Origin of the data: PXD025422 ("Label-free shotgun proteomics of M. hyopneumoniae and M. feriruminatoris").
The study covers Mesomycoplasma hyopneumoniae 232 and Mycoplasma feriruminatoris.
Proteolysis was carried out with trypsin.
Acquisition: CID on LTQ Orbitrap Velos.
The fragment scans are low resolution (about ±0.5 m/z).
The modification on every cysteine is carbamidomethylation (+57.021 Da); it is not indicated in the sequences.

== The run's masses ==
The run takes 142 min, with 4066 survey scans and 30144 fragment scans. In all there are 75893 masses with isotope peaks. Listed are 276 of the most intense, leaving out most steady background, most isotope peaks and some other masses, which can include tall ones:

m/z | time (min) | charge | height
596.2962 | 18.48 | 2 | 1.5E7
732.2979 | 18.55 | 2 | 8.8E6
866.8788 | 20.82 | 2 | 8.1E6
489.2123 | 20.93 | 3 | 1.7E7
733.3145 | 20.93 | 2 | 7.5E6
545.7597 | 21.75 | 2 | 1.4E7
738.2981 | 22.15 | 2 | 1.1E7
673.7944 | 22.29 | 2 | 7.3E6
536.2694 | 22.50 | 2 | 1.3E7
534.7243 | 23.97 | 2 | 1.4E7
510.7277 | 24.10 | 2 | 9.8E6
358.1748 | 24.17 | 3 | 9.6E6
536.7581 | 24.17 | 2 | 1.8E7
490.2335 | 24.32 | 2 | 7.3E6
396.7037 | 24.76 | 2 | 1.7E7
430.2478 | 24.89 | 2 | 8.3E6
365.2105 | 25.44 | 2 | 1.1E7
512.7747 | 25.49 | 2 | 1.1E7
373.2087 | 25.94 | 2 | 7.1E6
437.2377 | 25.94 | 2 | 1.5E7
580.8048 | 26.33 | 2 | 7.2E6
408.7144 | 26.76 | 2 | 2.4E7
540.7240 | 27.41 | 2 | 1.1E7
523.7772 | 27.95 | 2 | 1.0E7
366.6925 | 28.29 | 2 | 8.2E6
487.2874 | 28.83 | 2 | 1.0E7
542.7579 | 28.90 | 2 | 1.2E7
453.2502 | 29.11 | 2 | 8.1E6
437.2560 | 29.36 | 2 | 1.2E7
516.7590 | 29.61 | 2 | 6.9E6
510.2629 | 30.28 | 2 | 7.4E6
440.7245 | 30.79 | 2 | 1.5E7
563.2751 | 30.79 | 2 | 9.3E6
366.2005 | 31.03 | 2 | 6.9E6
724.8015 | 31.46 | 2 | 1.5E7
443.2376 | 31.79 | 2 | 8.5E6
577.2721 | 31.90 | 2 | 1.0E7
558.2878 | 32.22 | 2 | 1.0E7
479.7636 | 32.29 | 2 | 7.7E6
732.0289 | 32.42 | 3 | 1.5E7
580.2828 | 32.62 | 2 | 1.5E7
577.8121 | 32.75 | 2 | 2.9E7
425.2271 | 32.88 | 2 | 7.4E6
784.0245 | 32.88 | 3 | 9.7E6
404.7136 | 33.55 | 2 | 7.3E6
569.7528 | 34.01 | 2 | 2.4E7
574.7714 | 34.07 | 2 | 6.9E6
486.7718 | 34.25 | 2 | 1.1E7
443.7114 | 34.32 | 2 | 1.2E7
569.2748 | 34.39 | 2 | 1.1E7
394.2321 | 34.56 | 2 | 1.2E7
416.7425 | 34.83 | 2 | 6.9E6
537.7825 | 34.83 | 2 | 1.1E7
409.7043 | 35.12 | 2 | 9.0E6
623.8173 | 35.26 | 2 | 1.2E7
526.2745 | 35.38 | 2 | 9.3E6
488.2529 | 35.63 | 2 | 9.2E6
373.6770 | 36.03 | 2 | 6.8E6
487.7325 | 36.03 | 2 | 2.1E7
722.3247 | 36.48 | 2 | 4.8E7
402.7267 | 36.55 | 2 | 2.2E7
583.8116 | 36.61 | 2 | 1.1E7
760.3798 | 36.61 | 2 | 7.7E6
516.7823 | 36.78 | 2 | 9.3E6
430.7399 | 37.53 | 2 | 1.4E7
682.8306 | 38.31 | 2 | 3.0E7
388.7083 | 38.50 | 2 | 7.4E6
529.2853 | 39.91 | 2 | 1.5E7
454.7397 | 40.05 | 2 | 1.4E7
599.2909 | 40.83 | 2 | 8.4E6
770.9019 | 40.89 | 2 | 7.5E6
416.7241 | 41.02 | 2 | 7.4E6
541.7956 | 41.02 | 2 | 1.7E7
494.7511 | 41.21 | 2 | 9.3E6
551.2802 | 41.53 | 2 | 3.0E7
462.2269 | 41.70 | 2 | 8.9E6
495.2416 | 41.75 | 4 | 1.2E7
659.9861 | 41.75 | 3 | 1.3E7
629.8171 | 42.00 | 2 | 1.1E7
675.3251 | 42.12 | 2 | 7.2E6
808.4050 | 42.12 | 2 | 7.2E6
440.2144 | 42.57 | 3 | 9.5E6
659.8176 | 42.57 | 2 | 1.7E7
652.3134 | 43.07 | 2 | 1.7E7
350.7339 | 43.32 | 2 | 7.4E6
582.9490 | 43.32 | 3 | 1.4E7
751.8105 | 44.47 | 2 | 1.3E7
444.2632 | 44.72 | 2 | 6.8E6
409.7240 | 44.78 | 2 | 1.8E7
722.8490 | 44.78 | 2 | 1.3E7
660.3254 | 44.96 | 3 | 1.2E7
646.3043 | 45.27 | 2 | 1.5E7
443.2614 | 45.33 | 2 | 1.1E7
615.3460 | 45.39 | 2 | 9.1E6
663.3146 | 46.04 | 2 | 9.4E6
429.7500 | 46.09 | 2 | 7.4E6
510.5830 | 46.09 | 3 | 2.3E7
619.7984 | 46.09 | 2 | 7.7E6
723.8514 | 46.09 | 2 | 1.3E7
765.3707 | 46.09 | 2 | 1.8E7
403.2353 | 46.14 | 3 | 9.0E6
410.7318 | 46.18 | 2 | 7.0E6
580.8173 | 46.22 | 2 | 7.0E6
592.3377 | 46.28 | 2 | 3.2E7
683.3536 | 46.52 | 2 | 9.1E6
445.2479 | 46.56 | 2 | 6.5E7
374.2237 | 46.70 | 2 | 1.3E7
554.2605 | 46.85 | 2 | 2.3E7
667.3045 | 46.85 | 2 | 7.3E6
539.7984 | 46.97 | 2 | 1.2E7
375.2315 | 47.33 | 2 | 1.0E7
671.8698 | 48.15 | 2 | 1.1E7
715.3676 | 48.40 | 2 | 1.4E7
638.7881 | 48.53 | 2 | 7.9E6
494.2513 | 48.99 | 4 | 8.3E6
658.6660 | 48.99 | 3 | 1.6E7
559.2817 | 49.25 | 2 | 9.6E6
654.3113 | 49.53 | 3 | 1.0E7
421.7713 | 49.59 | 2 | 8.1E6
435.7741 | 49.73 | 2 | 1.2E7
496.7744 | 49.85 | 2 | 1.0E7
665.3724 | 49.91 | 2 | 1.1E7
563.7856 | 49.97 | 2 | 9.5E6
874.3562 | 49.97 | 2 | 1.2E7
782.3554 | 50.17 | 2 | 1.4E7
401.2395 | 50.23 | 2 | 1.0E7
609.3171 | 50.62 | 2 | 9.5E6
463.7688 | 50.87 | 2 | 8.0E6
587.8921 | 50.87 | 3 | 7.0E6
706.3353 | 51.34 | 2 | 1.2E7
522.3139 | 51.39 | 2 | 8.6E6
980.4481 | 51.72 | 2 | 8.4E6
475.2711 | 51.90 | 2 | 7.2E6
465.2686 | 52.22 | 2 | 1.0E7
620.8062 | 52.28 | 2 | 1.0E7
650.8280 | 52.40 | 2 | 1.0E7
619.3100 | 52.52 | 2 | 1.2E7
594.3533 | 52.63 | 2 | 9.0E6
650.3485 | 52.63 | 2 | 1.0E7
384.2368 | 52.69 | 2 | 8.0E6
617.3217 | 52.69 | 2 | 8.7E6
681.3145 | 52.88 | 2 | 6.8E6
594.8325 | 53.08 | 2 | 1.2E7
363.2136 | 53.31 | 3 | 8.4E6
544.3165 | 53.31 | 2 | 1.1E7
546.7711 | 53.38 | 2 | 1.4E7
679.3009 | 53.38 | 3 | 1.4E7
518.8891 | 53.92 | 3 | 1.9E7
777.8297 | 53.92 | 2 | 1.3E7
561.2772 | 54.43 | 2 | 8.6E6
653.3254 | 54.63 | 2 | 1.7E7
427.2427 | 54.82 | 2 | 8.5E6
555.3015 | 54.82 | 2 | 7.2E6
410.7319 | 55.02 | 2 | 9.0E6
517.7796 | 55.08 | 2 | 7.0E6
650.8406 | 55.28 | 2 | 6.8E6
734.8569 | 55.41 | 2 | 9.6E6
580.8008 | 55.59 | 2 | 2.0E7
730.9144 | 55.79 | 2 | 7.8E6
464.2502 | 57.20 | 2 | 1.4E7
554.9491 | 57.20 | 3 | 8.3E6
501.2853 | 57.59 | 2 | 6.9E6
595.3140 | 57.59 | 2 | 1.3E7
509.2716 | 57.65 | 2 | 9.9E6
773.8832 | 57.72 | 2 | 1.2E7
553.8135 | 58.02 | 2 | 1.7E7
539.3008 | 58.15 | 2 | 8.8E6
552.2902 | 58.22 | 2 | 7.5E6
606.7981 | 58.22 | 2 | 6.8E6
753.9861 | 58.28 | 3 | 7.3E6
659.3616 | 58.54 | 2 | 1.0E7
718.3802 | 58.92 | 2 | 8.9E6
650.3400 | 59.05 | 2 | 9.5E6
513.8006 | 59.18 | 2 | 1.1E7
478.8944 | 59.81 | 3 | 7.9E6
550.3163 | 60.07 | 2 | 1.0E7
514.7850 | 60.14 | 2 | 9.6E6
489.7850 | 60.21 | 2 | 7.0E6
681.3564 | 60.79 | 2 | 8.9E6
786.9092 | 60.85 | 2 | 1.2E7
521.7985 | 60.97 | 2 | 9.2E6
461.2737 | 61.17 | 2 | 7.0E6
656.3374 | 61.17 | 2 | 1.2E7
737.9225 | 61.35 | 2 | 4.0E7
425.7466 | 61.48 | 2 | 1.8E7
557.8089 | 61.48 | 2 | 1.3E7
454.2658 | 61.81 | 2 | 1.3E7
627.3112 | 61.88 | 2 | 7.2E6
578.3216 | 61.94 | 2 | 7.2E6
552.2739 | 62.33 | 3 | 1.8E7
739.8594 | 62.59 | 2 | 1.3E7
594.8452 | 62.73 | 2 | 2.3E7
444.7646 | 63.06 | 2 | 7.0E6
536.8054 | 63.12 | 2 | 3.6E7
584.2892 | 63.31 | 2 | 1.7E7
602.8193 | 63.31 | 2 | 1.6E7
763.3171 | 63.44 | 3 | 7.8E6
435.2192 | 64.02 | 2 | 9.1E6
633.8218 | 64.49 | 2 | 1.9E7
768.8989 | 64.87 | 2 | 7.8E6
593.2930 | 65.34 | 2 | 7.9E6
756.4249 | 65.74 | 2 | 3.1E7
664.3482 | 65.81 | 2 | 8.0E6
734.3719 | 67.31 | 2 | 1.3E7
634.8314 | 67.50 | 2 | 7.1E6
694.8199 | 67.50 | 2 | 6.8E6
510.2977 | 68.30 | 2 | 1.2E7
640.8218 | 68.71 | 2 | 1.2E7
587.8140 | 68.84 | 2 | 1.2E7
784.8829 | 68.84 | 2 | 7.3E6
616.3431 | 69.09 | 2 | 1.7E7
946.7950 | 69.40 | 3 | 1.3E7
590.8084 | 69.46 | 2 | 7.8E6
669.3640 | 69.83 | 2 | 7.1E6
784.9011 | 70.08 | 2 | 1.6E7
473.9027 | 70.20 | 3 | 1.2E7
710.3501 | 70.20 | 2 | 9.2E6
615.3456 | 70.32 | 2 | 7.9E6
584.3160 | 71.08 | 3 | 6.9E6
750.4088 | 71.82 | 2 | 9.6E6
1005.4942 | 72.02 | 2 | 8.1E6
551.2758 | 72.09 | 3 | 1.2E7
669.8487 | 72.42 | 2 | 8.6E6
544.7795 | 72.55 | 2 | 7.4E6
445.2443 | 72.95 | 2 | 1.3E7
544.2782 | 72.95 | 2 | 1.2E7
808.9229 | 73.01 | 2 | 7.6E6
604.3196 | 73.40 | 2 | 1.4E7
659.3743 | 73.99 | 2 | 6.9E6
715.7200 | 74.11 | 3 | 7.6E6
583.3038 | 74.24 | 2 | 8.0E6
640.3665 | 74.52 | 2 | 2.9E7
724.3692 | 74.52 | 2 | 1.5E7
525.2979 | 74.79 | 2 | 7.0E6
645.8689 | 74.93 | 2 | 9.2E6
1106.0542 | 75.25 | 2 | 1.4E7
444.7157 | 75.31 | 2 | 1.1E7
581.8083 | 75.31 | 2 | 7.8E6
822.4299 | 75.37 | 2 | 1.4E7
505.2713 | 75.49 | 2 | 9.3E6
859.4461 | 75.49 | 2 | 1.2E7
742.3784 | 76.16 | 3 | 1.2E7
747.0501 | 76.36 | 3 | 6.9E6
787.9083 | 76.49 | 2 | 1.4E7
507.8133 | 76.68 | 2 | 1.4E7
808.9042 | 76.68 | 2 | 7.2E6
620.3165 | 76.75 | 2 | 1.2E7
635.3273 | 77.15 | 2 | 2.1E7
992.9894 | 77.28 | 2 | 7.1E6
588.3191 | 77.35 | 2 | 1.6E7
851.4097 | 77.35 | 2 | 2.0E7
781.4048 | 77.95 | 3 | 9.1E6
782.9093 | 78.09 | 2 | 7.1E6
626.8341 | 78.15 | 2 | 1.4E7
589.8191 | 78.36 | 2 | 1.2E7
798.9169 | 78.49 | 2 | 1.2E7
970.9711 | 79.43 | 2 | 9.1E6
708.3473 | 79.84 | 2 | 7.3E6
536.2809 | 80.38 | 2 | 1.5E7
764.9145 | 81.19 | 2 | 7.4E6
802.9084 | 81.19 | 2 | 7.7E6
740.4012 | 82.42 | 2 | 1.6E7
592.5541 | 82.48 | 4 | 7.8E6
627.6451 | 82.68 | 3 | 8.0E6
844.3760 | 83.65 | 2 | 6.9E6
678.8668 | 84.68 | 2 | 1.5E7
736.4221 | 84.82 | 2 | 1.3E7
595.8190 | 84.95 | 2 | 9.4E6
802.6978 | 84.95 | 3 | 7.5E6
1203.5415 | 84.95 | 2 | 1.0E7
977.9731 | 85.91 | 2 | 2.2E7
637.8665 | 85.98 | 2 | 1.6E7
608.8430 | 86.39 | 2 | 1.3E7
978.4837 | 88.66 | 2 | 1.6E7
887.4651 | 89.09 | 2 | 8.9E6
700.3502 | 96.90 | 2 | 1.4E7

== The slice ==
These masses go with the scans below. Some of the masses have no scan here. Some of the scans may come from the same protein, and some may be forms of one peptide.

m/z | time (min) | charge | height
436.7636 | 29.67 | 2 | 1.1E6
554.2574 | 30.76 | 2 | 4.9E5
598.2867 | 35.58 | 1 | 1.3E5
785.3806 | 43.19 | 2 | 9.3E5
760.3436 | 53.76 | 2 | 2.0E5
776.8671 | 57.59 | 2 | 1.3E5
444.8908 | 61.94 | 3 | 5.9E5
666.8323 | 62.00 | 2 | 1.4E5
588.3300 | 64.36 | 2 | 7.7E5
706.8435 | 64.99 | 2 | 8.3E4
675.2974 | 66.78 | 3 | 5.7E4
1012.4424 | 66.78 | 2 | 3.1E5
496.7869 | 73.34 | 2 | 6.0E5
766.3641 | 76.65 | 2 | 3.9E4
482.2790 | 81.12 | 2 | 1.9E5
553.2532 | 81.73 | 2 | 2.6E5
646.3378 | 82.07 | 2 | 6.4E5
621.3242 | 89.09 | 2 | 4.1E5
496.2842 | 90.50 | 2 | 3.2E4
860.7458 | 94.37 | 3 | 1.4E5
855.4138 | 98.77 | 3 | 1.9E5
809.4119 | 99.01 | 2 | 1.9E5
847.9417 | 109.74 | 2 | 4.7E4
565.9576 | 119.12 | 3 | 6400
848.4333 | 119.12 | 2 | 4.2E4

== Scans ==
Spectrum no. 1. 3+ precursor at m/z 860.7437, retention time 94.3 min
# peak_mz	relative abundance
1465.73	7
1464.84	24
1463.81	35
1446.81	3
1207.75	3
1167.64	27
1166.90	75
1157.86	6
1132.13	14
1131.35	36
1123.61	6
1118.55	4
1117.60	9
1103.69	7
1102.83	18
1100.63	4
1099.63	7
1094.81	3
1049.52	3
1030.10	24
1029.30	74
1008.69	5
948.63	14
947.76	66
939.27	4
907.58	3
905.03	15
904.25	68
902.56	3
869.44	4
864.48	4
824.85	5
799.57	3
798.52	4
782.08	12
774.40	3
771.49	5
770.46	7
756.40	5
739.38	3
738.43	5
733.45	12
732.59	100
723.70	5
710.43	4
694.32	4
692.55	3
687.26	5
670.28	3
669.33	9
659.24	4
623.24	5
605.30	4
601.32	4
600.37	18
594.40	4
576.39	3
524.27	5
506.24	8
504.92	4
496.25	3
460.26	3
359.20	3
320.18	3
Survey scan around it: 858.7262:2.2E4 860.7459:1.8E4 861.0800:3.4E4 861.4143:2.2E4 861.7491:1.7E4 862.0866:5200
Possible identities:
1. TM[Oxidation]AGFYSPFVPGWDTHGLPIENK - 99%
From: Isoleucine--tRNA ligase (ileS, Q602B7, Mesomycoplasma hyopneumoniae)
Interpreted peaks:
600.37  y5
770.46  y7
907.58  y8
1008.69  y9
504.92  y9(2+)
1123.61  y10
1463.81  y13
732.59  y13(2+)
782.08  y14(2+)
904.25  y16(2+)
947.76  y17(2+)
1029.30  y18(2+)
1102.83  y19(2+)
1131.35  y20(2+)
1166.90  y21(2+)
320.18  b3
524.27  b5
687.26  b6
774.40  b7
1117.60  b10
359.20  b4-H2O
506.24  b5-H2O
669.33  b6-H2O
756.40  b7-H2O
1099.63  b10-H2O
601.32  y5+i
670.28  b6-H2O+i
771.49  y7+i
1100.63  b10-H2O+i
1118.55  b10+i
1464.84  y13+i

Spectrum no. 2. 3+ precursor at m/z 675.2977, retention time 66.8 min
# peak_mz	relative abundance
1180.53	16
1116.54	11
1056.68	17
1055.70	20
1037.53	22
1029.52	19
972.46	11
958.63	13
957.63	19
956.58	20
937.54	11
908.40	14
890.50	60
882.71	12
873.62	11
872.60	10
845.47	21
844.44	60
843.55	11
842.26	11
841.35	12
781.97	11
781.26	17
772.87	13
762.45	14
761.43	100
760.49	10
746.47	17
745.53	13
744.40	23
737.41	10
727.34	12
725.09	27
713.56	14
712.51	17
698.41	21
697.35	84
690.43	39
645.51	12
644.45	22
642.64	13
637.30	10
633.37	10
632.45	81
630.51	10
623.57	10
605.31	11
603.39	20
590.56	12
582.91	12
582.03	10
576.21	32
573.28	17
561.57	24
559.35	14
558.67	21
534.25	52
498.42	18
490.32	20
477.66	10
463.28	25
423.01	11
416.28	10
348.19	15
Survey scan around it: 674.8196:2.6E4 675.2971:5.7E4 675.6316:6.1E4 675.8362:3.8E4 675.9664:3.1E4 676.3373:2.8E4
Possible identities:
1. FNENAGQFSGQFYADSNK - 99%
From: Isoleucine--tRNA ligase (ileS, Q602B7, Mesomycoplasma hyopneumoniae)
Interpreted peaks:
348.19  y3
463.28  y4
534.25  y5
697.35  y6
844.44  y7
972.46  y8
1029.52  y9
1116.54  y10
632.45  y11(2+)
725.09  y13(2+)
760.49  y14(2+)
576.21  b5
761.43  b7
908.40  b8
498.42  b9(2+)
1180.53  b11
890.50  b8-H2O
605.31  a6
698.41  y6+i
762.45  b7+i
845.47  y7+i

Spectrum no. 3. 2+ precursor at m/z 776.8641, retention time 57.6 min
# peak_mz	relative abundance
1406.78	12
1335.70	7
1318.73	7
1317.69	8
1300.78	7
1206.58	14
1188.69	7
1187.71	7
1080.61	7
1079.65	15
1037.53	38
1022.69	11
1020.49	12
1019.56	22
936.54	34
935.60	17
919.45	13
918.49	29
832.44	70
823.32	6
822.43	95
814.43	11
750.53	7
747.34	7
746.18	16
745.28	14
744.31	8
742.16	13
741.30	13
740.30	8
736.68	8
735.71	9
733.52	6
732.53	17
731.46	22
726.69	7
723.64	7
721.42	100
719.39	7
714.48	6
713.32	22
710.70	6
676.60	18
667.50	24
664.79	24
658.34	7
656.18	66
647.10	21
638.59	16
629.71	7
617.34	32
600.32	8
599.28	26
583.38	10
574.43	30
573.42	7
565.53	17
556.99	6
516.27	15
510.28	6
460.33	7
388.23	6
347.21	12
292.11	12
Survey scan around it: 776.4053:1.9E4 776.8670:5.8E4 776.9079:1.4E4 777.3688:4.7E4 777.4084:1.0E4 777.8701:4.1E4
Possible identities:
1. [Gln->pyro-Glu]-QIYQTNTPNYEAK - 99%
From: Isoleucine--tRNA ligase (ileS, Q602B7, Mesomycoplasma hyopneumoniae)
Interpreted peaks:
347.21  y3
510.28  y4
721.42  y6
822.43  y7
936.54  y8
1037.53  y9
583.38  y10(2+)
664.79  y11(2+)
388.23  b3
516.27  b4
617.34  b5
731.46  b6
832.44  b7
1206.58  b10
1335.70  b11
1406.78  b12
918.49  y8-H2O
1019.56  y9-H2O
574.43  y10-H2O(2+)
599.28  b5-H2O
713.32  b6-H2O
814.43  b7-H2O
1317.69  b11-H2O
823.32  y7+i

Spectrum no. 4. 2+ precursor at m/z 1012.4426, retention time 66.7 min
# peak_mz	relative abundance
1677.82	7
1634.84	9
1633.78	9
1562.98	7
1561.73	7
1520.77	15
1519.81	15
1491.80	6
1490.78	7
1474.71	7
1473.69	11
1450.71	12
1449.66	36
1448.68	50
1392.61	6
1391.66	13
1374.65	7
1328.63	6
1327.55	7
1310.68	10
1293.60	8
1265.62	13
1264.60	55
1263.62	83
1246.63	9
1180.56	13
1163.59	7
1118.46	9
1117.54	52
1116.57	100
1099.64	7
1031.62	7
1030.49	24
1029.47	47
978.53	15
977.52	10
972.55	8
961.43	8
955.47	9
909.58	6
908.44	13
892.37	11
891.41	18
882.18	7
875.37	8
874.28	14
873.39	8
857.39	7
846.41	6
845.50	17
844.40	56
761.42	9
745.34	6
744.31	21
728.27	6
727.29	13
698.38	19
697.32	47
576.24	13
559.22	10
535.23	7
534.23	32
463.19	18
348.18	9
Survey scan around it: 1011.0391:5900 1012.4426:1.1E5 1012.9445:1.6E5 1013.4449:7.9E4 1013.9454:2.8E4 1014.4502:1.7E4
Same neutral mass as scan 2, in a different charge state and at about the same time. Recurring here: that scan's y3, y4, y5, y6, y7, y8, y9 and y10.
Possible identities:
1. FNENAGQFSGQFYADSNK - 99%
From: Isoleucine--tRNA ligase (ileS, Q602B7, Mesomycoplasma hyopneumoniae)
Interpreted peaks:
348.18  y3
463.19  y4
534.23  y5
697.32  y6
844.40  y7
972.55  y8
1029.47  y9
1116.57  y10
1263.62  y11
1391.66  y12
1448.68  y13
1519.81  y14
1633.78  y15
882.18  y16(2+)
576.24  b5
761.42  b7
908.44  b8
1180.56  b11
1327.55  b12
1490.78  b13
1561.73  b14
955.47  y8-NH3
1099.64  y10-NH3
1246.63  y11-NH3
1374.65  y12-NH3
559.22  b5-NH3
744.31  b7-NH3
891.41  b8-NH3
977.52  b9-H2O
1163.59  b11-NH3
1473.69  b13-NH3
535.23  y5+i
698.38  y6+i
745.34  b7-NH3+i
845.50  y7+i
892.37  b8-NH3+i
909.58  b8+i
1030.49  y9+i
1117.54  y10+i
1264.60  y11+i
1328.63  b12+i
1392.61  y12+i
1449.66  y13+i
1474.71  b13-NH3+i
1491.80  b13+i
1520.77  y14+i
1634.84  y15+i

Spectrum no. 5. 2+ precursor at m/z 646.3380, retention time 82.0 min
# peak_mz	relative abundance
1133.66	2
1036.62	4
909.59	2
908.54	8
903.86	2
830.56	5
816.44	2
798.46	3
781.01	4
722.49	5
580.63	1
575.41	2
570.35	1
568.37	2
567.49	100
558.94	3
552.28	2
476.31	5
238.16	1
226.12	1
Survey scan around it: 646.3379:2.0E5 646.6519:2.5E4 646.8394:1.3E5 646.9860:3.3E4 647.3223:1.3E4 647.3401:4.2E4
Possible identities:
1. GTPQWFVSIEK - 99%
From: Isoleucine--tRNA ligase (ileS, Q602B7, Mesomycoplasma hyopneumoniae)
Interpreted peaks:
476.31  y4
722.49  y6
908.54  y7
1036.62  y8
1133.66  y9
567.49  y9(2+)
570.35  b5
816.44  b7
238.16  b3-H2O
552.28  b5-H2O
798.46  b7-H2O
909.59  y7+i

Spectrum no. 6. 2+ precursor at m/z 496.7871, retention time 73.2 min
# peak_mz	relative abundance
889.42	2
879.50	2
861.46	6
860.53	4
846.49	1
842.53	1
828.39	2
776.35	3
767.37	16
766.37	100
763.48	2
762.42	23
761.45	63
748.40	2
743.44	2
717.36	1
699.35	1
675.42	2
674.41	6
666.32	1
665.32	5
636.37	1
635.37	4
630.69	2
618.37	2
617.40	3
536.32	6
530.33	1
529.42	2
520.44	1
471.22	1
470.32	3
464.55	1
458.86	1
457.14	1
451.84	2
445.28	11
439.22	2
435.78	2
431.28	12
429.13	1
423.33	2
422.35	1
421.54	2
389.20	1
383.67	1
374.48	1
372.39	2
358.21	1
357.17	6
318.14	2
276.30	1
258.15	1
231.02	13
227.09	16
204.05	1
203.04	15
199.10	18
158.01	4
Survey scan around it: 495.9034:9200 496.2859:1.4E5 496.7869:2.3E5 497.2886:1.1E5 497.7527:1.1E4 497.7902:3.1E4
Possible identities:
1. LITEFLEK - 99%
From: Isoleucine--tRNA ligase (ileS, Q602B7, Mesomycoplasma hyopneumoniae)
Interpreted peaks:
536.32  y4
665.32  y5
766.37  y6
879.50  y7
227.09  b2
861.46  y7-H2O
431.28  y7-H2O(2+)
828.39  b7-H2O
199.10  a2
666.32  y5+i
767.37  y6+i

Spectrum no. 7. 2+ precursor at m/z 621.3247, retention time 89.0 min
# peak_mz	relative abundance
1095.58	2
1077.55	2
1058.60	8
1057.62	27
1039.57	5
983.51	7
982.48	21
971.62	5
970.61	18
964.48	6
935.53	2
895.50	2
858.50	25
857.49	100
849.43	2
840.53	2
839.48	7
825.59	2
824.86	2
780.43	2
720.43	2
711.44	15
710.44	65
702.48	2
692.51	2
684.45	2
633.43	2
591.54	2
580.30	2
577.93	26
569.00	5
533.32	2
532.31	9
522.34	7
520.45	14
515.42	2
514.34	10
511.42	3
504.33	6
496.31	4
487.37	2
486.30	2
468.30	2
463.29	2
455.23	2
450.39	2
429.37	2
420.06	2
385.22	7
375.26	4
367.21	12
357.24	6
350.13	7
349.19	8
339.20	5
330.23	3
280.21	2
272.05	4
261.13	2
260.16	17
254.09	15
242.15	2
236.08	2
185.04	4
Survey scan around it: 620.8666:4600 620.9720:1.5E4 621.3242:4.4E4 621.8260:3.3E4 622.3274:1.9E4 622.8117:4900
Possible identities:
1. SPSLFTSFDIK - 99%
From: Isoleucine--tRNA ligase (ileS, Q602B7, Mesomycoplasma hyopneumoniae)
Interpreted peaks:
260.16  y2
375.26  y3
522.34  y4
710.44  y6
857.49  y7
970.61  y8
1057.62  y9
577.93  y10(2+)
185.04  b2
272.05  b3
385.22  b4
532.31  b5
633.43  b6
720.43  b7
982.48  b9
1095.58  b10
1039.57  y9-H2O
520.45  y9-H2O(2+)
254.09  b3-H2O
367.21  b4-H2O
514.34  b5-H2O
702.48  b7-H2O
849.43  b8-H2O
964.48  b9-H2O
1077.55  b10-H2O
515.42  b5-H2O+i
533.32  b5+i
711.44  y6+i
858.50  y7+i
971.62  y8+i
983.51  b9+i
1058.60  y9+i

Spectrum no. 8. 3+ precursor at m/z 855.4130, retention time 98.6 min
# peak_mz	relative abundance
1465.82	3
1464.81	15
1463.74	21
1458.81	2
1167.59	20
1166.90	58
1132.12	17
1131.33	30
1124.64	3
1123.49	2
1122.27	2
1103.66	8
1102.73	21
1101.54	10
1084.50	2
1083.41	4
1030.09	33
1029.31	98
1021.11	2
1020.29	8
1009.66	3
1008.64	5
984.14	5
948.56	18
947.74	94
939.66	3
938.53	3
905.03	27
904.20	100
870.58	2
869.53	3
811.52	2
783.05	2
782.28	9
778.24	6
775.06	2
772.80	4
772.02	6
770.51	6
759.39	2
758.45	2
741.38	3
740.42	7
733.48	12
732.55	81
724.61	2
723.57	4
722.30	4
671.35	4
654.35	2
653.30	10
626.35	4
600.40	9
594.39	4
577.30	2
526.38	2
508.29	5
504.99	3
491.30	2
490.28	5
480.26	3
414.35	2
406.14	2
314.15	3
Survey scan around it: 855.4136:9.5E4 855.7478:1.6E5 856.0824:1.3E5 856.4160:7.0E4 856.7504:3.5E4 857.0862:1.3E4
Compared with scan 1, the neutral mass is about 15.99 Da lighter. The peaks in common include scan 1's y13(2+), y14(2+), y16(2+), y17(2+), y18(2+), y19(2+), y20(2+) and y21(2+). Moved by the same mass: that scan's b5 to 508.29, b6 to 671.35, b7 to 758.45, b10 to 1101.54.
Possible identities:
1. TMAGFYSPFVPGWDTHGLPIENK - 99%
From: Isoleucine--tRNA ligase (ileS, Q602B7, Mesomycoplasma hyopneumoniae)
Interpreted peaks:
600.40  y5
770.51  y7
1008.64  y9
504.99  y9(2+)
1463.74  y13
732.55  y13(2+)
782.28  y14(2+)
904.20  y16(2+)
947.74  y17(2+)
1029.31  y18(2+)
1102.73  y19(2+)
1131.33  y20(2+)
1166.90  y21(2+)
508.29  b5
671.35  b6
758.45  b7
1101.54  b10
490.28  b5-H2O
653.30  b6-H2O
740.42  b7-H2O
654.35  b6-H2O+i
741.38  b7-H2O+i
1009.66  y9+i
1464.81  y13+i

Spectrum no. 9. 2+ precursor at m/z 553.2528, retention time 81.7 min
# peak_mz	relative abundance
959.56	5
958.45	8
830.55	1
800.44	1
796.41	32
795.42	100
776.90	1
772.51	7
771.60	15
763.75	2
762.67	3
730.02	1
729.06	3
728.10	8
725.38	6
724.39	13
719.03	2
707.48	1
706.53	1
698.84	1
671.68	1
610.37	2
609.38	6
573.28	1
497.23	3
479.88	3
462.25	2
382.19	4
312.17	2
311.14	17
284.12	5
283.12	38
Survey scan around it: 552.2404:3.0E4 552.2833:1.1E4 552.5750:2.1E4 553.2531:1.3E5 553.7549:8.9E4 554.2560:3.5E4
Possible identities:
1. FYADFWEK - 99%
From: Isoleucine--tRNA ligase (ileS, Q602B7, Mesomycoplasma hyopneumoniae)
Interpreted peaks:
462.25  y3
609.38  y4
724.39  y5
795.42  y6
958.45  y7
479.88  y7(2+)
311.14  b2
382.19  b3
497.23  b4
283.12  a2
610.37  y4+i
725.38  y5+i
796.41  y6+i

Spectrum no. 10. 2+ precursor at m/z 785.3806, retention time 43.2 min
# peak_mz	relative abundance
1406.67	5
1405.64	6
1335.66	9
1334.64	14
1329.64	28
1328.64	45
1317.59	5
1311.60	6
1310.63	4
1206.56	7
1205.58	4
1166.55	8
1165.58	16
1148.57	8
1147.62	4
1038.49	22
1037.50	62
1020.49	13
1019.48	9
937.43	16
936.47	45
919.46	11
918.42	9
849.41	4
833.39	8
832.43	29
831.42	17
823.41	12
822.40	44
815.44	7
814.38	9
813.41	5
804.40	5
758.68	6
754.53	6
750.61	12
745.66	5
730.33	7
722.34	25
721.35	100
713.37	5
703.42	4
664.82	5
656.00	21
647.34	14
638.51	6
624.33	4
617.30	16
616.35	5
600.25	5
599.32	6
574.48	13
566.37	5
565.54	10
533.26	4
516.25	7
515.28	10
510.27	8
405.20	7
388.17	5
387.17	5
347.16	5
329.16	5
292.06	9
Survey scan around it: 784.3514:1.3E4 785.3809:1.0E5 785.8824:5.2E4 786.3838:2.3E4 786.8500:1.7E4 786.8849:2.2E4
Compared with scan 3, the neutral mass is about 17.03 Da heavier. Recurring here: that scan's y3, y4, y6, y7, y8, y9 and y11(2+). Shifted by that mass: that scan's b3 to 405.20, b4 to 533.26, b7 to 849.41.
Possible identities:
1. QIYQTNTPNYEAK - 99%
From: Isoleucine--tRNA ligase (ileS, Q602B7, Mesomycoplasma hyopneumoniae)
Interpreted peaks:
347.16  y3
510.27  y4
624.33  y5
721.35  y6
822.40  y7
936.47  y8
1037.50  y9
1165.58  y10
1328.64  y11
664.82  y11(2+)
405.20  b3
533.26  b4
849.41  b7
329.16  y3-H2O
703.42  y6-H2O
804.40  y7-H2O
918.42  y8-H2O
919.46  y8-NH3
1019.48  y9-H2O
1020.49  y9-NH3
1147.62  y10-H2O
1148.57  y10-NH3
574.48  y10-H2O(2+)
1310.63  y11-H2O
1311.60  y11-NH3
656.00  y11-H2O(2+)
387.17  b3-H2O
515.28  b4-H2O
616.35  b5-H2O
617.30  b5-NH3
730.33  b6-H2O
831.42  b7-H2O
832.43  b7-NH3
1205.58  b10-H2O
1206.56  b10-NH3
1334.64  b11-H2O
1405.64  b12-H2O
722.34  y6+i
823.41  y7+i
833.39  b7-NH3+i
937.43  y8+i
1038.49  y9+i
1166.55  y10+i
1329.64  y11+i
1335.66  b11-H2O+i

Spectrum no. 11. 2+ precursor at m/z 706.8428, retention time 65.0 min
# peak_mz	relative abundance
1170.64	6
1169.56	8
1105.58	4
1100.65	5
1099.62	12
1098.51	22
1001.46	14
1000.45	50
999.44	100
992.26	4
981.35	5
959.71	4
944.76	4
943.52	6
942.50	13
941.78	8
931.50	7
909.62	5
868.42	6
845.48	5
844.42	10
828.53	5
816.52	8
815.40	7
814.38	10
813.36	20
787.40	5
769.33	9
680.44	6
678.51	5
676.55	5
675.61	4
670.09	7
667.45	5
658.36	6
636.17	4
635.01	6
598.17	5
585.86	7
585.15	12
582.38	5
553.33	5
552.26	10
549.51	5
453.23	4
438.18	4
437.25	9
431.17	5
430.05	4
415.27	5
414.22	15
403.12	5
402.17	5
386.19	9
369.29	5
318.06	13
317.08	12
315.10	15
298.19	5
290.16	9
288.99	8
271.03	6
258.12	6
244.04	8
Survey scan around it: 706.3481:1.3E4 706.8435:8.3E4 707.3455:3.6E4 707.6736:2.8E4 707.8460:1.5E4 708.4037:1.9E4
Possible identities:
1. SGVAVGENFDYVR - 99%
From: Isoleucine--tRNA ligase (ileS, Q602B7, Mesomycoplasma hyopneumoniae)
Interpreted peaks:
437.25  y3
552.26  y4
813.36  y6
942.50  y7
999.44  y8
1098.51  y9
1169.56  y10
585.15  y10(2+)
244.04  b3
315.10  b4
414.22  b5
981.35  y8-H2O
453.23  b6-H2O
582.38  b7-H2O
844.42  b9-NH3
386.19  a5
415.27  b5+i
814.38  y6+i
845.48  b9-NH3+i
943.52  y7+i
1000.45  y8+i
1099.62  y9+i
1170.64  y10+i

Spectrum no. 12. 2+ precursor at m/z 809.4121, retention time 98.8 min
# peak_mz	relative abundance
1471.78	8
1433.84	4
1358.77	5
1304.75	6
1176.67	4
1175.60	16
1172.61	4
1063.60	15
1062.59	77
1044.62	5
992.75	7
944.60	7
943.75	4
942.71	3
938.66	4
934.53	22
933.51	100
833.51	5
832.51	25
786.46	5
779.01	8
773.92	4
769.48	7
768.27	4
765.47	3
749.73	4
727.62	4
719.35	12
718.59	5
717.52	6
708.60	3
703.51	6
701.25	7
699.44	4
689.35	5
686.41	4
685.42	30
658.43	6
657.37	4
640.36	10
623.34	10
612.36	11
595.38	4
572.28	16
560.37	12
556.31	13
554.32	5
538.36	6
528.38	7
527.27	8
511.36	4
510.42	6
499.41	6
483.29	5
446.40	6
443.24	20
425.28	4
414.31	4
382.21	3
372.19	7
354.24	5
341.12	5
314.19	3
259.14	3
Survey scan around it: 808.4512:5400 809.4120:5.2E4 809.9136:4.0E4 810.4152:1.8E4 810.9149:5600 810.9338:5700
Possible identities:
1. AIEEIEFPENWLK - 99%
From: Isoleucine--tRNA ligase (ileS, Q602B7, Mesomycoplasma hyopneumoniae)
Interpreted peaks:
446.40  y3
560.37  y4
689.35  y5
786.46  y6
933.51  y7
1062.59  y8
1175.60  y9
1304.75  y10
1433.84  y11
717.52  y11(2+)
773.92  y12(2+)
314.19  b3
443.24  b4
556.31  b5
685.42  b6
832.51  b7
1172.61  b10
1358.77  b11
1471.78  b12
769.48  y6-NH3
1044.62  y8-H2O
425.28  b4-H2O
538.36  b5-H2O
657.37  a6
686.41  b6+i
833.51  b7+i
934.53  y7+i
1063.60  y8+i
1176.67  y9+i

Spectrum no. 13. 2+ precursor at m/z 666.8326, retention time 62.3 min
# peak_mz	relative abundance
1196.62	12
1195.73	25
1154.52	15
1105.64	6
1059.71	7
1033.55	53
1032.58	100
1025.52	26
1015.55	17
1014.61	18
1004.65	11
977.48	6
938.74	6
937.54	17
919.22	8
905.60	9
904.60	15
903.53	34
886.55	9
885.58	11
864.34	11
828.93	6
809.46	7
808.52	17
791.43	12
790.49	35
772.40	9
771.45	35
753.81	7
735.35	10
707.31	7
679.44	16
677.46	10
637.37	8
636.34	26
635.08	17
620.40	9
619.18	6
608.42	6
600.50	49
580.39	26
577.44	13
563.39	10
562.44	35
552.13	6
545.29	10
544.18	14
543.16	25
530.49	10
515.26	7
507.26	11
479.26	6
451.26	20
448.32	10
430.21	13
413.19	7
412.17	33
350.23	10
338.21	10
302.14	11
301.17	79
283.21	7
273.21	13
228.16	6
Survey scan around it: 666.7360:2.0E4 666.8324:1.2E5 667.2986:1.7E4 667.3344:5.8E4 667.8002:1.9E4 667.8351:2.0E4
Possible identities:
1. HYEIIDNFPGK - 99%
From: Isoleucine--tRNA ligase (ileS, Q602B7, Mesomycoplasma hyopneumoniae)
Interpreted peaks:
448.32  y4
562.44  y5
677.46  y6
790.49  y7
903.53  y8
1032.58  y9
1195.73  y10
430.21  b3
771.45  b6
412.17  b3-H2O
273.21  a2
515.26  a4
301.17  b2 or y3
885.58  y8-H2O or b7
1014.61  y9-H2O or b8-H2O
563.39  y5+i
791.43  y7+i
904.60  y8+i
1033.55  y9+i
1196.62  y10+i

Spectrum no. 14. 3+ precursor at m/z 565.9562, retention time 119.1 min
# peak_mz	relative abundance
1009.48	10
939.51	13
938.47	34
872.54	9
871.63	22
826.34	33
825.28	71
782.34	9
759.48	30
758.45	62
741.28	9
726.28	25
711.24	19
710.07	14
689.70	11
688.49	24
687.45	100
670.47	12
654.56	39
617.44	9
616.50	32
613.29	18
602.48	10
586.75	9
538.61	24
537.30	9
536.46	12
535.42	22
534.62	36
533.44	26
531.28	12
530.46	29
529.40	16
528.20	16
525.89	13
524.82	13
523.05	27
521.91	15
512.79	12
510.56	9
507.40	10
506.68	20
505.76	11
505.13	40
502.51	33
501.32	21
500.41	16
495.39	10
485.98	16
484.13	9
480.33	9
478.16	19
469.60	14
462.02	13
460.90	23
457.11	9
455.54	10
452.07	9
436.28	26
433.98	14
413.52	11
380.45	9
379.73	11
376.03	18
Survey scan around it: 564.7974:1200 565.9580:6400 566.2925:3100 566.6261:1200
Possible identities:
1. N[Deamidated]GENFYVLAANLLEK - 70%
2. NGEN[Deamidated]FYVLAANLLEK - 15%
Positional isomers that this scan does not fully resolve.
From: Isoleucine--tRNA ligase (ileS, Q602B7, Mesomycoplasma hyopneumoniae)
Interpreted peaks for the first candidate:
502.51  y4
616.50  y5
687.45  y6
758.45  y7
379.73  y7(2+)
871.63  y8
436.28  y8(2+)
485.98  y9(2+)
726.28  b6
825.28  b7
938.47  b8
1009.48  b9
505.13  b9(2+)
654.56  b12(2+)
617.44  y5+i
688.49  y6+i
759.48  y7+i
826.34  b7+i
872.54  y8+i
939.51  b8+i

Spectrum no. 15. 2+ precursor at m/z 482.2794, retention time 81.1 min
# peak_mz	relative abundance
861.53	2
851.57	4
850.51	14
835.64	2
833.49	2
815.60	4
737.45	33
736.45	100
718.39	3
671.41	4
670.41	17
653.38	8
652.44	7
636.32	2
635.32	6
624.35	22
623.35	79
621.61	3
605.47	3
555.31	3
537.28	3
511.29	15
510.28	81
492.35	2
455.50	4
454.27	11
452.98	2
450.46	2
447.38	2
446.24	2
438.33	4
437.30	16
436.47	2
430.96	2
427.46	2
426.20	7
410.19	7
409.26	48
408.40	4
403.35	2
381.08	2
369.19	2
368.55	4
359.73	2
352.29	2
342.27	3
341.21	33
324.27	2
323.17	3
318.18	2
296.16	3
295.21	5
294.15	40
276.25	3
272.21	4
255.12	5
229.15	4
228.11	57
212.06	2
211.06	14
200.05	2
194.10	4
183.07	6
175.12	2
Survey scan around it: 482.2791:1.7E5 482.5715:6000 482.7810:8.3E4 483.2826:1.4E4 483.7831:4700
Possible identities:
1. LNLLTDFK - 99%
From: Isoleucine--tRNA ligase (ileS, Q602B7, Mesomycoplasma hyopneumoniae)
Interpreted peaks:
294.15  y2
409.26  y3
510.28  y4
623.35  y5
736.45  y6
850.51  y7
228.11  b2
341.21  b3
454.27  b4
555.31  b5
670.41  b6
276.25  y2-H2O
718.39  y6-H2O
211.06  b2-NH3
323.17  b3-H2O
437.30  b4-NH3
537.28  b5-H2O
652.44  b6-H2O
653.38  b6-NH3
410.19  y3+i
438.33  b4-NH3+i
511.29  y4+i
624.35  y5+i
671.41  b6+i
737.45  y6+i
851.57  y7+i

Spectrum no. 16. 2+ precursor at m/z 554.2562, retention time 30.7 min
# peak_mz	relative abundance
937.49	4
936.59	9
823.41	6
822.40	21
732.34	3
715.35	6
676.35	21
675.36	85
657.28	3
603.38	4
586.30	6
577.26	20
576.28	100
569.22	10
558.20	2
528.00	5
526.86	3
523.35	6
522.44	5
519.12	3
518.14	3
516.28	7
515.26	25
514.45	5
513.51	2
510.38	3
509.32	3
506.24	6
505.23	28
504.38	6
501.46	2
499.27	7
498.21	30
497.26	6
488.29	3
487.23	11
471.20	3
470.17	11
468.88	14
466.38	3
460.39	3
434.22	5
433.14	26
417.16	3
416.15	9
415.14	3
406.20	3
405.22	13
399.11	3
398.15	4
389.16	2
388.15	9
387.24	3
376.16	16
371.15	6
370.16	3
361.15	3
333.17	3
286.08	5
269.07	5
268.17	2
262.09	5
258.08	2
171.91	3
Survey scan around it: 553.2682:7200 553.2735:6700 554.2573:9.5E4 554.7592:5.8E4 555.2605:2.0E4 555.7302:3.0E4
Possible identities:
1. GNNFVAENDK - 99%
From: Isoleucine--tRNA ligase (ileS, Q602B7, Mesomycoplasma hyopneumoniae)
Interpreted peaks:
262.09  y2
376.16  y3
505.23  y4
576.28  y5
675.36  y6
822.40  y7
936.59  y8
468.88  y8(2+)
286.08  b3
433.14  b4
603.38  b6
732.34  b7
487.23  y4-H2O
558.20  y5-H2O
657.28  y6-H2O
268.17  b3-H2O
269.07  b3-NH3
415.14  b4-H2O
416.15  b4-NH3
515.26  b5-NH3
586.30  b6-NH3
715.35  b7-NH3
258.08  a3
405.22  a4
417.16  b4-NH3+i
434.22  b4+i
506.24  y4+i
516.28  b5-NH3+i
577.26  y5+i
676.35  y6+i
823.41  y7+i
937.49  y8+i

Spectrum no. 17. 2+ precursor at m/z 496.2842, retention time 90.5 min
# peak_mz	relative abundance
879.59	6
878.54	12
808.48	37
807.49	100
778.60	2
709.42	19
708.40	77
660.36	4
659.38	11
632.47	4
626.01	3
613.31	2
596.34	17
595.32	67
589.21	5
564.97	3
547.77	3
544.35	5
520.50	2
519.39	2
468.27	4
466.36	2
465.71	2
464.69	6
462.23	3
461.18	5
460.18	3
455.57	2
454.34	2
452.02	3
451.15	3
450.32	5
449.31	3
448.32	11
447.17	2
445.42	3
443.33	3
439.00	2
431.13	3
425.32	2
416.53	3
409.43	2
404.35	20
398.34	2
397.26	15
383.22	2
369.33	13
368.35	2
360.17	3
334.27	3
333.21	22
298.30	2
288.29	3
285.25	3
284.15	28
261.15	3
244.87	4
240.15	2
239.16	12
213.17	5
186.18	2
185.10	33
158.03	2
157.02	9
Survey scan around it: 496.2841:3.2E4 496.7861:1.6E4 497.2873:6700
Possible identities:
1. LAVIFDWK - 99%
From: Isoleucine--tRNA ligase (ileS, Q602B7, Mesomycoplasma hyopneumoniae)
Interpreted peaks:
333.21  y2
448.32  y3
595.32  y4
708.40  y5
807.49  y6
404.35  y6(2+)
878.54  y7
185.10  b2
284.15  b3
397.26  b4
544.35  b5
659.38  b6
157.02  a2
369.33  a4
398.34  b4+i
449.31  y3+i
596.34  y4+i
660.36  b6+i
709.42  y5+i
808.48  y6+i
879.59  y7+i

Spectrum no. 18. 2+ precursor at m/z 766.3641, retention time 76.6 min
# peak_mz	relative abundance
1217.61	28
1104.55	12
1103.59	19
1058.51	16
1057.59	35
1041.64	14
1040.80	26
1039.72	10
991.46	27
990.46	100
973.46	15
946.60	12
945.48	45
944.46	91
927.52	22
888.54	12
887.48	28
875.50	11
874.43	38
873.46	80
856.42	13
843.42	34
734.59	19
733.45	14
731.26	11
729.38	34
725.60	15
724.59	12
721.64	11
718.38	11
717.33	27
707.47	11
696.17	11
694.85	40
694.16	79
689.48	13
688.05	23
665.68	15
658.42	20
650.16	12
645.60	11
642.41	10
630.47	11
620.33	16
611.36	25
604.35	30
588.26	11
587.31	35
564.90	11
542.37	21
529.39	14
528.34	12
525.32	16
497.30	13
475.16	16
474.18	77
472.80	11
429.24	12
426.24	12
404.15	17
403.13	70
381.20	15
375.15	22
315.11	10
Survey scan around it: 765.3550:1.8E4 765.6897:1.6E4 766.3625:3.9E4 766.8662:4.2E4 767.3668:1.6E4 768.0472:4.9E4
Possible identities:
1. NSLNIFNSNFSM[Oxidation]K - 99%
From: Isoleucine--tRNA ligase (ileS, Q602B7, Mesomycoplasma hyopneumoniae)
Interpreted peaks:
381.20  y3
528.34  y4
642.41  y5
729.38  y6
843.42  y7
990.46  y8
1103.59  y9
1217.61  y10
315.11  b3
429.24  b4
542.37  b5
689.48  b6
973.46  y8-NH3
525.32  b5-NH3
873.46  b8-NH3
874.43  b8-NH3+i
991.46  y8+i
1104.55  y9+i

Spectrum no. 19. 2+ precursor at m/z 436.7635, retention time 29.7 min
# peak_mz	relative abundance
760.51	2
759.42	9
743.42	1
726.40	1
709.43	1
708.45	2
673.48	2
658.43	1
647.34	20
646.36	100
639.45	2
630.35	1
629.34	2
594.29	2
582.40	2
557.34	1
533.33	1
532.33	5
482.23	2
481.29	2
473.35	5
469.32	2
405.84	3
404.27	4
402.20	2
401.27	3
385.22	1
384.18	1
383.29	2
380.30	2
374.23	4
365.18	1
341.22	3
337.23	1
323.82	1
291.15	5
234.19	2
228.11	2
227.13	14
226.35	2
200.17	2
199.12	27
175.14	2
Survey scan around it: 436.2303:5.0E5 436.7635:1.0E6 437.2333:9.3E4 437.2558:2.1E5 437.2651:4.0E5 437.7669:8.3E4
Possible identities:
1. IINQIGSK - 99%
From: Isoleucine--tRNA ligase (ileS, Q602B7, Mesomycoplasma hyopneumoniae)
Interpreted peaks:
291.15  y3
404.27  y4
532.33  y5
646.36  y6
759.42  y7
380.30  y7(2+)
227.13  b2
341.22  b3
582.40  b5
639.45  b6
629.34  y6-NH3
199.12  a2
533.33  y5+i
630.35  y6-NH3+i
647.34  y6+i
760.51  y7+i

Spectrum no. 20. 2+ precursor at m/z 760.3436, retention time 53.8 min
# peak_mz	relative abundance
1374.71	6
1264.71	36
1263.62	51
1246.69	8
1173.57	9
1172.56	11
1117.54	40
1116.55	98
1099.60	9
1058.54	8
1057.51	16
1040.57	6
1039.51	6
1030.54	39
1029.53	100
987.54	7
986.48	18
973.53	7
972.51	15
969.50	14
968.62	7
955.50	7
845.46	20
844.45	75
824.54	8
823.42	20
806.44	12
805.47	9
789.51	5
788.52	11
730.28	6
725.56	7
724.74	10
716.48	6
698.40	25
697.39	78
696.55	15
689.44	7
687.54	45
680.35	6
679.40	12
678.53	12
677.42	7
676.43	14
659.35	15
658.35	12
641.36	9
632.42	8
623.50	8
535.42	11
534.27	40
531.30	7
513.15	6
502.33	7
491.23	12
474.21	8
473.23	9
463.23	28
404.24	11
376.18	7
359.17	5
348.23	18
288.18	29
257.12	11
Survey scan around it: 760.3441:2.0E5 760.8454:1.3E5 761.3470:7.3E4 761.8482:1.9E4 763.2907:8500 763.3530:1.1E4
Relative to scan 4, this peptide measures about 504.20 Da lighter. The peaks in common include that scan's y4, y5, y6, y7, y8, y9, y10 and y11. Shifted by that mass: that scan's b7 to 257.12 (b3 here), b8 to 404.24 (b4 here), b11 to 676.43 (b7 here), b12 to 823.42 (b8 here), b13 to 986.48 (b9 here).
Possible identities:
1. AGQFSGQFYADSNK - 99%
From: Isoleucine--tRNA ligase (ileS, Q602B7, Mesomycoplasma hyopneumoniae)
Interpreted peaks:
348.23  y3
463.23  y4
534.27  y5
697.39  y6
844.45  y7
972.51  y8
1029.53  y9
1116.55  y10
1263.62  y11
632.42  y11(2+)
696.55  y12(2+)
257.12  b3
404.24  b4
491.23  b5
676.43  b7
823.42  b8
986.48  b9
1057.51  b10
1172.56  b11
679.40  y6-H2O
955.50  y8-NH3
1099.60  y10-NH3
623.50  y11-H2O(2+)
1374.71  y12-NH3
687.54  y12-H2O(2+)
473.23  b5-H2O
531.30  b6-NH3
658.35  b7-H2O
659.35  b7-NH3
805.47  b8-H2O
806.44  b8-NH3
968.62  b9-H2O
969.50  b9-NH3
1039.51  b10-H2O
376.18  a4
535.42  y5+i
677.42  b7+i
698.40  y6+i
824.54  b8+i
845.46  y7+i
973.53  y8+i
987.54  b9+i
1030.54  y9+i
1058.54  b10+i
1117.54  y10+i
1173.57  b11+i
1264.71  y11+i

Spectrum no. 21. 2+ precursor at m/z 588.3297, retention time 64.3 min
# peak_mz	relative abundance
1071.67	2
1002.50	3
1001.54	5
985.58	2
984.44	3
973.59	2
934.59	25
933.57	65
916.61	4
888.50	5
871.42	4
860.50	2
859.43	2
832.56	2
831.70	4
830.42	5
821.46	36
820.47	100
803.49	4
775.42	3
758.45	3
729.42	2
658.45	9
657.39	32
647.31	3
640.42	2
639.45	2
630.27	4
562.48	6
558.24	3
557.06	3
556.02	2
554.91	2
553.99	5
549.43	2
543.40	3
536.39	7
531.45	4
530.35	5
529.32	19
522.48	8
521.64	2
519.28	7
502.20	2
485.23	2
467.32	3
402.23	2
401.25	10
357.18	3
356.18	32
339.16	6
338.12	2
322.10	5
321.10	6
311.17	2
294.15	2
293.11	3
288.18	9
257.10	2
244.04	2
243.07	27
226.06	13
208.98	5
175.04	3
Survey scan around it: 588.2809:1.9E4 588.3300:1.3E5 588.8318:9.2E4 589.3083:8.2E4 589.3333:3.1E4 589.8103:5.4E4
Possible identities:
1. NQIYQQILR - 99%
From: Isoleucine--tRNA ligase (ileS, Q602B7, Mesomycoplasma hyopneumoniae)
Interpreted peaks:
175.04  y1
288.18  y2
401.25  y3
529.32  y4
657.39  y5
820.47  y6
933.57  y7
467.32  y7(2+)
243.07  b2
356.18  b3
519.28  b4
647.31  b5
775.42  b6
888.50  b7
1001.54  b8
640.42  y5-NH3
803.49  y6-NH3
916.61  y7-NH3
226.06  b2-NH3
338.12  b3-H2O
339.16  b3-NH3
502.20  b4-NH3
630.27  b5-NH3
871.42  b7-NH3
984.44  b8-NH3
357.18  b3+i
402.23  y3+i
530.35  y4+i
658.45  y5+i
821.46  y6+i
934.59  y7+i
985.58  b8-NH3+i
1002.50  b8+i

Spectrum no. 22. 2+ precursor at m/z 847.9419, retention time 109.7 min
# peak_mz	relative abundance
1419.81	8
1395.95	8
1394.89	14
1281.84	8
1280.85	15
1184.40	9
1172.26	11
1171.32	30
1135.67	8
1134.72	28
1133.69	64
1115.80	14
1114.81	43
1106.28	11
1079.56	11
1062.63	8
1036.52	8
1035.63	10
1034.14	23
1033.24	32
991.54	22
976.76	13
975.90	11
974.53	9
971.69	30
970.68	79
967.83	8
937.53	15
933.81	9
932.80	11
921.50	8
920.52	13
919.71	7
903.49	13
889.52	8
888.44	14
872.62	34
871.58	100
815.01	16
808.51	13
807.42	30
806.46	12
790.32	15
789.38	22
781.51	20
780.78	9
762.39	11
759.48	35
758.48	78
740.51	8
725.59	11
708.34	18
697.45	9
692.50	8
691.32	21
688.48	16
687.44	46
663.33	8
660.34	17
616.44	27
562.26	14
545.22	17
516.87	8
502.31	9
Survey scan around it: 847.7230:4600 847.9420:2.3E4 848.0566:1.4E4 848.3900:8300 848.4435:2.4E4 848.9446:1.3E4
Possible identities:
1. NGENFYVLAANLLEK - 99%
From: Isoleucine--tRNA ligase (ileS, Q602B7, Mesomycoplasma hyopneumoniae)
Interpreted peaks:
502.31  y4
616.44  y5
687.44  y6
758.48  y7
871.58  y8
970.68  y9
1133.69  y10
1280.85  y11
1394.89  y12
562.26  b5
937.53  b8
1079.56  b10
1419.81  b13
740.51  y7-H2O
545.22  b5-NH3
708.34  b6-NH3
806.46  b7-H2O
920.52  b8-NH3
991.54  b9-NH3
1062.63  b10-NH3
688.48  y6+i
759.48  y7+i
872.62  y8+i
921.50  b8-NH3+i
971.69  y9+i
1134.72  y10+i
1281.84  y11+i
1395.95  y12+i

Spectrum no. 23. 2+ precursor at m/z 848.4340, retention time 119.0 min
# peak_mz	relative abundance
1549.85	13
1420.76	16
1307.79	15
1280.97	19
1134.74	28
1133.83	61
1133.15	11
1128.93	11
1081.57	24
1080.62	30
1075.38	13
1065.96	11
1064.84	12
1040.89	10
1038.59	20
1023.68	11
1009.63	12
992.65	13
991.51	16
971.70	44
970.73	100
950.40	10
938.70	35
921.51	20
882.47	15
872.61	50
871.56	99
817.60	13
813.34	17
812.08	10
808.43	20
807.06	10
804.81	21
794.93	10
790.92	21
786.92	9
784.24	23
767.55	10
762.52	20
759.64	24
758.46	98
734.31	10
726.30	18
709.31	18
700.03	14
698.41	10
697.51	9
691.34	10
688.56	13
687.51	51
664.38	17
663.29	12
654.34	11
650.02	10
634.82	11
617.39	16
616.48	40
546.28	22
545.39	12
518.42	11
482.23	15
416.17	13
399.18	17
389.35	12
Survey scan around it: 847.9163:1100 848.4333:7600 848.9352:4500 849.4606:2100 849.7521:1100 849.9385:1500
Against scan 22, the neutral mass is about 0.98 Da heavier. Shared peaks include that scan's y5, y6, y7, y8, y9, y10 and y11.
Possible identities:
1. N[Deamidated]GENFYVLAANLLEK - 90%
2. NGEN[Deamidated]FYVLAANLLEK - 10%
Positional isomers that this scan does not fully resolve.
From: Isoleucine--tRNA ligase (ileS, Q602B7, Mesomycoplasma hyopneumoniae)
Interpreted peaks for the first candidate:
389.35  y3
616.48  y5
687.51  y6
758.46  y7
871.56  y8
970.73  y9
1133.83  y10
1280.97  y11
762.52  y13(2+)
416.17  b4
726.30  b6
938.70  b8
1009.63  b9
1080.62  b10
1307.79  b12
1420.76  b13
1549.85  b14
399.18  b4-NH3
545.39  b5-H2O
546.28  b5-NH3
709.31  b6-NH3
808.43  b7-NH3
921.51  b8-NH3
991.51  b9-H2O
698.41  a6
617.39  y5+i
688.56  y6+i
759.64  y7+i
872.61  y8+i
971.70  y9+i
1081.57  b10+i
1134.74  y10+i

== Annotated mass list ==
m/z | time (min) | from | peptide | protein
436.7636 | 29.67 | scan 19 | IINQIGSK | ileS
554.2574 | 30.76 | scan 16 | GNNFVAENDK | ileS
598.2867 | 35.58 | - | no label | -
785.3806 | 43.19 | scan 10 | QIYQTNTPNYEAK | ileS
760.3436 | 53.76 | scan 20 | AGQFSGQFYADSNK | ileS
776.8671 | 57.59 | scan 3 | [Gln->pyro-Glu]-QIYQTNTPNYEAK | ileS
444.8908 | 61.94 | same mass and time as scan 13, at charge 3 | HYEIIDNFPGK | ileS
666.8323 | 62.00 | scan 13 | HYEIIDNFPGK | ileS
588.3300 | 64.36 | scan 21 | NQIYQQILR | ileS
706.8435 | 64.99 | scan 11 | SGVAVGENFDYVR | ileS
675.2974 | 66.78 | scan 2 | FNENAGQFSGQFYADSNK | ileS
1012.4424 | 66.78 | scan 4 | FNENAGQFSGQFYADSNK | ileS
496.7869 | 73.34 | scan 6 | LITEFLEK | ileS
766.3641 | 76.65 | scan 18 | NSLNIFNSNFSM[Oxidation]K | ileS
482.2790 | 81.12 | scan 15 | LNLLTDFK | ileS
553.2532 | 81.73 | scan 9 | FYADFWEK | ileS
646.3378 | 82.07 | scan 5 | GTPQWFVSIEK | ileS
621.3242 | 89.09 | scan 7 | SPSLFTSFDIK | ileS
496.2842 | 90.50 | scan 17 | LAVIFDWK | ileS
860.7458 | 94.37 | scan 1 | TM[Oxidation]AGFYSPFVPGWDTHGLPIENK | ileS
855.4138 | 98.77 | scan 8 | TMAGFYSPFVPGWDTHGLPIENK | ileS
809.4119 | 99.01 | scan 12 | AIEEIEFPENWLK | ileS
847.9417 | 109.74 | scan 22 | NGENFYVLAANLLEK | ileS
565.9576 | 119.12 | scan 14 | N[Deamidated]GENFYVLAANLLEK (site uncertain) | ileS
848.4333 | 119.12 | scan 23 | N[Deamidated]GENFYVLAANLLEK (site uncertain) | ileS

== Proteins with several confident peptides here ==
- Scans 1, 2, 3, 4, 5, 6, 7, 8, 9, 10, 11, 12, 13, 14, 15, 16, 17, 18, 19, 20, 21, 22 and 23: 18 peptides of Isoleucine--tRNA ligase (ileS, Q602B7, Mesomycoplasma hyopneumoniae). These scans cover residues 8-20, 29-45, 85-115, 142-162, 205-215, 217-226, 241-253, 256-289, 353-378, 406-416 and 424-436 of its 886 residues.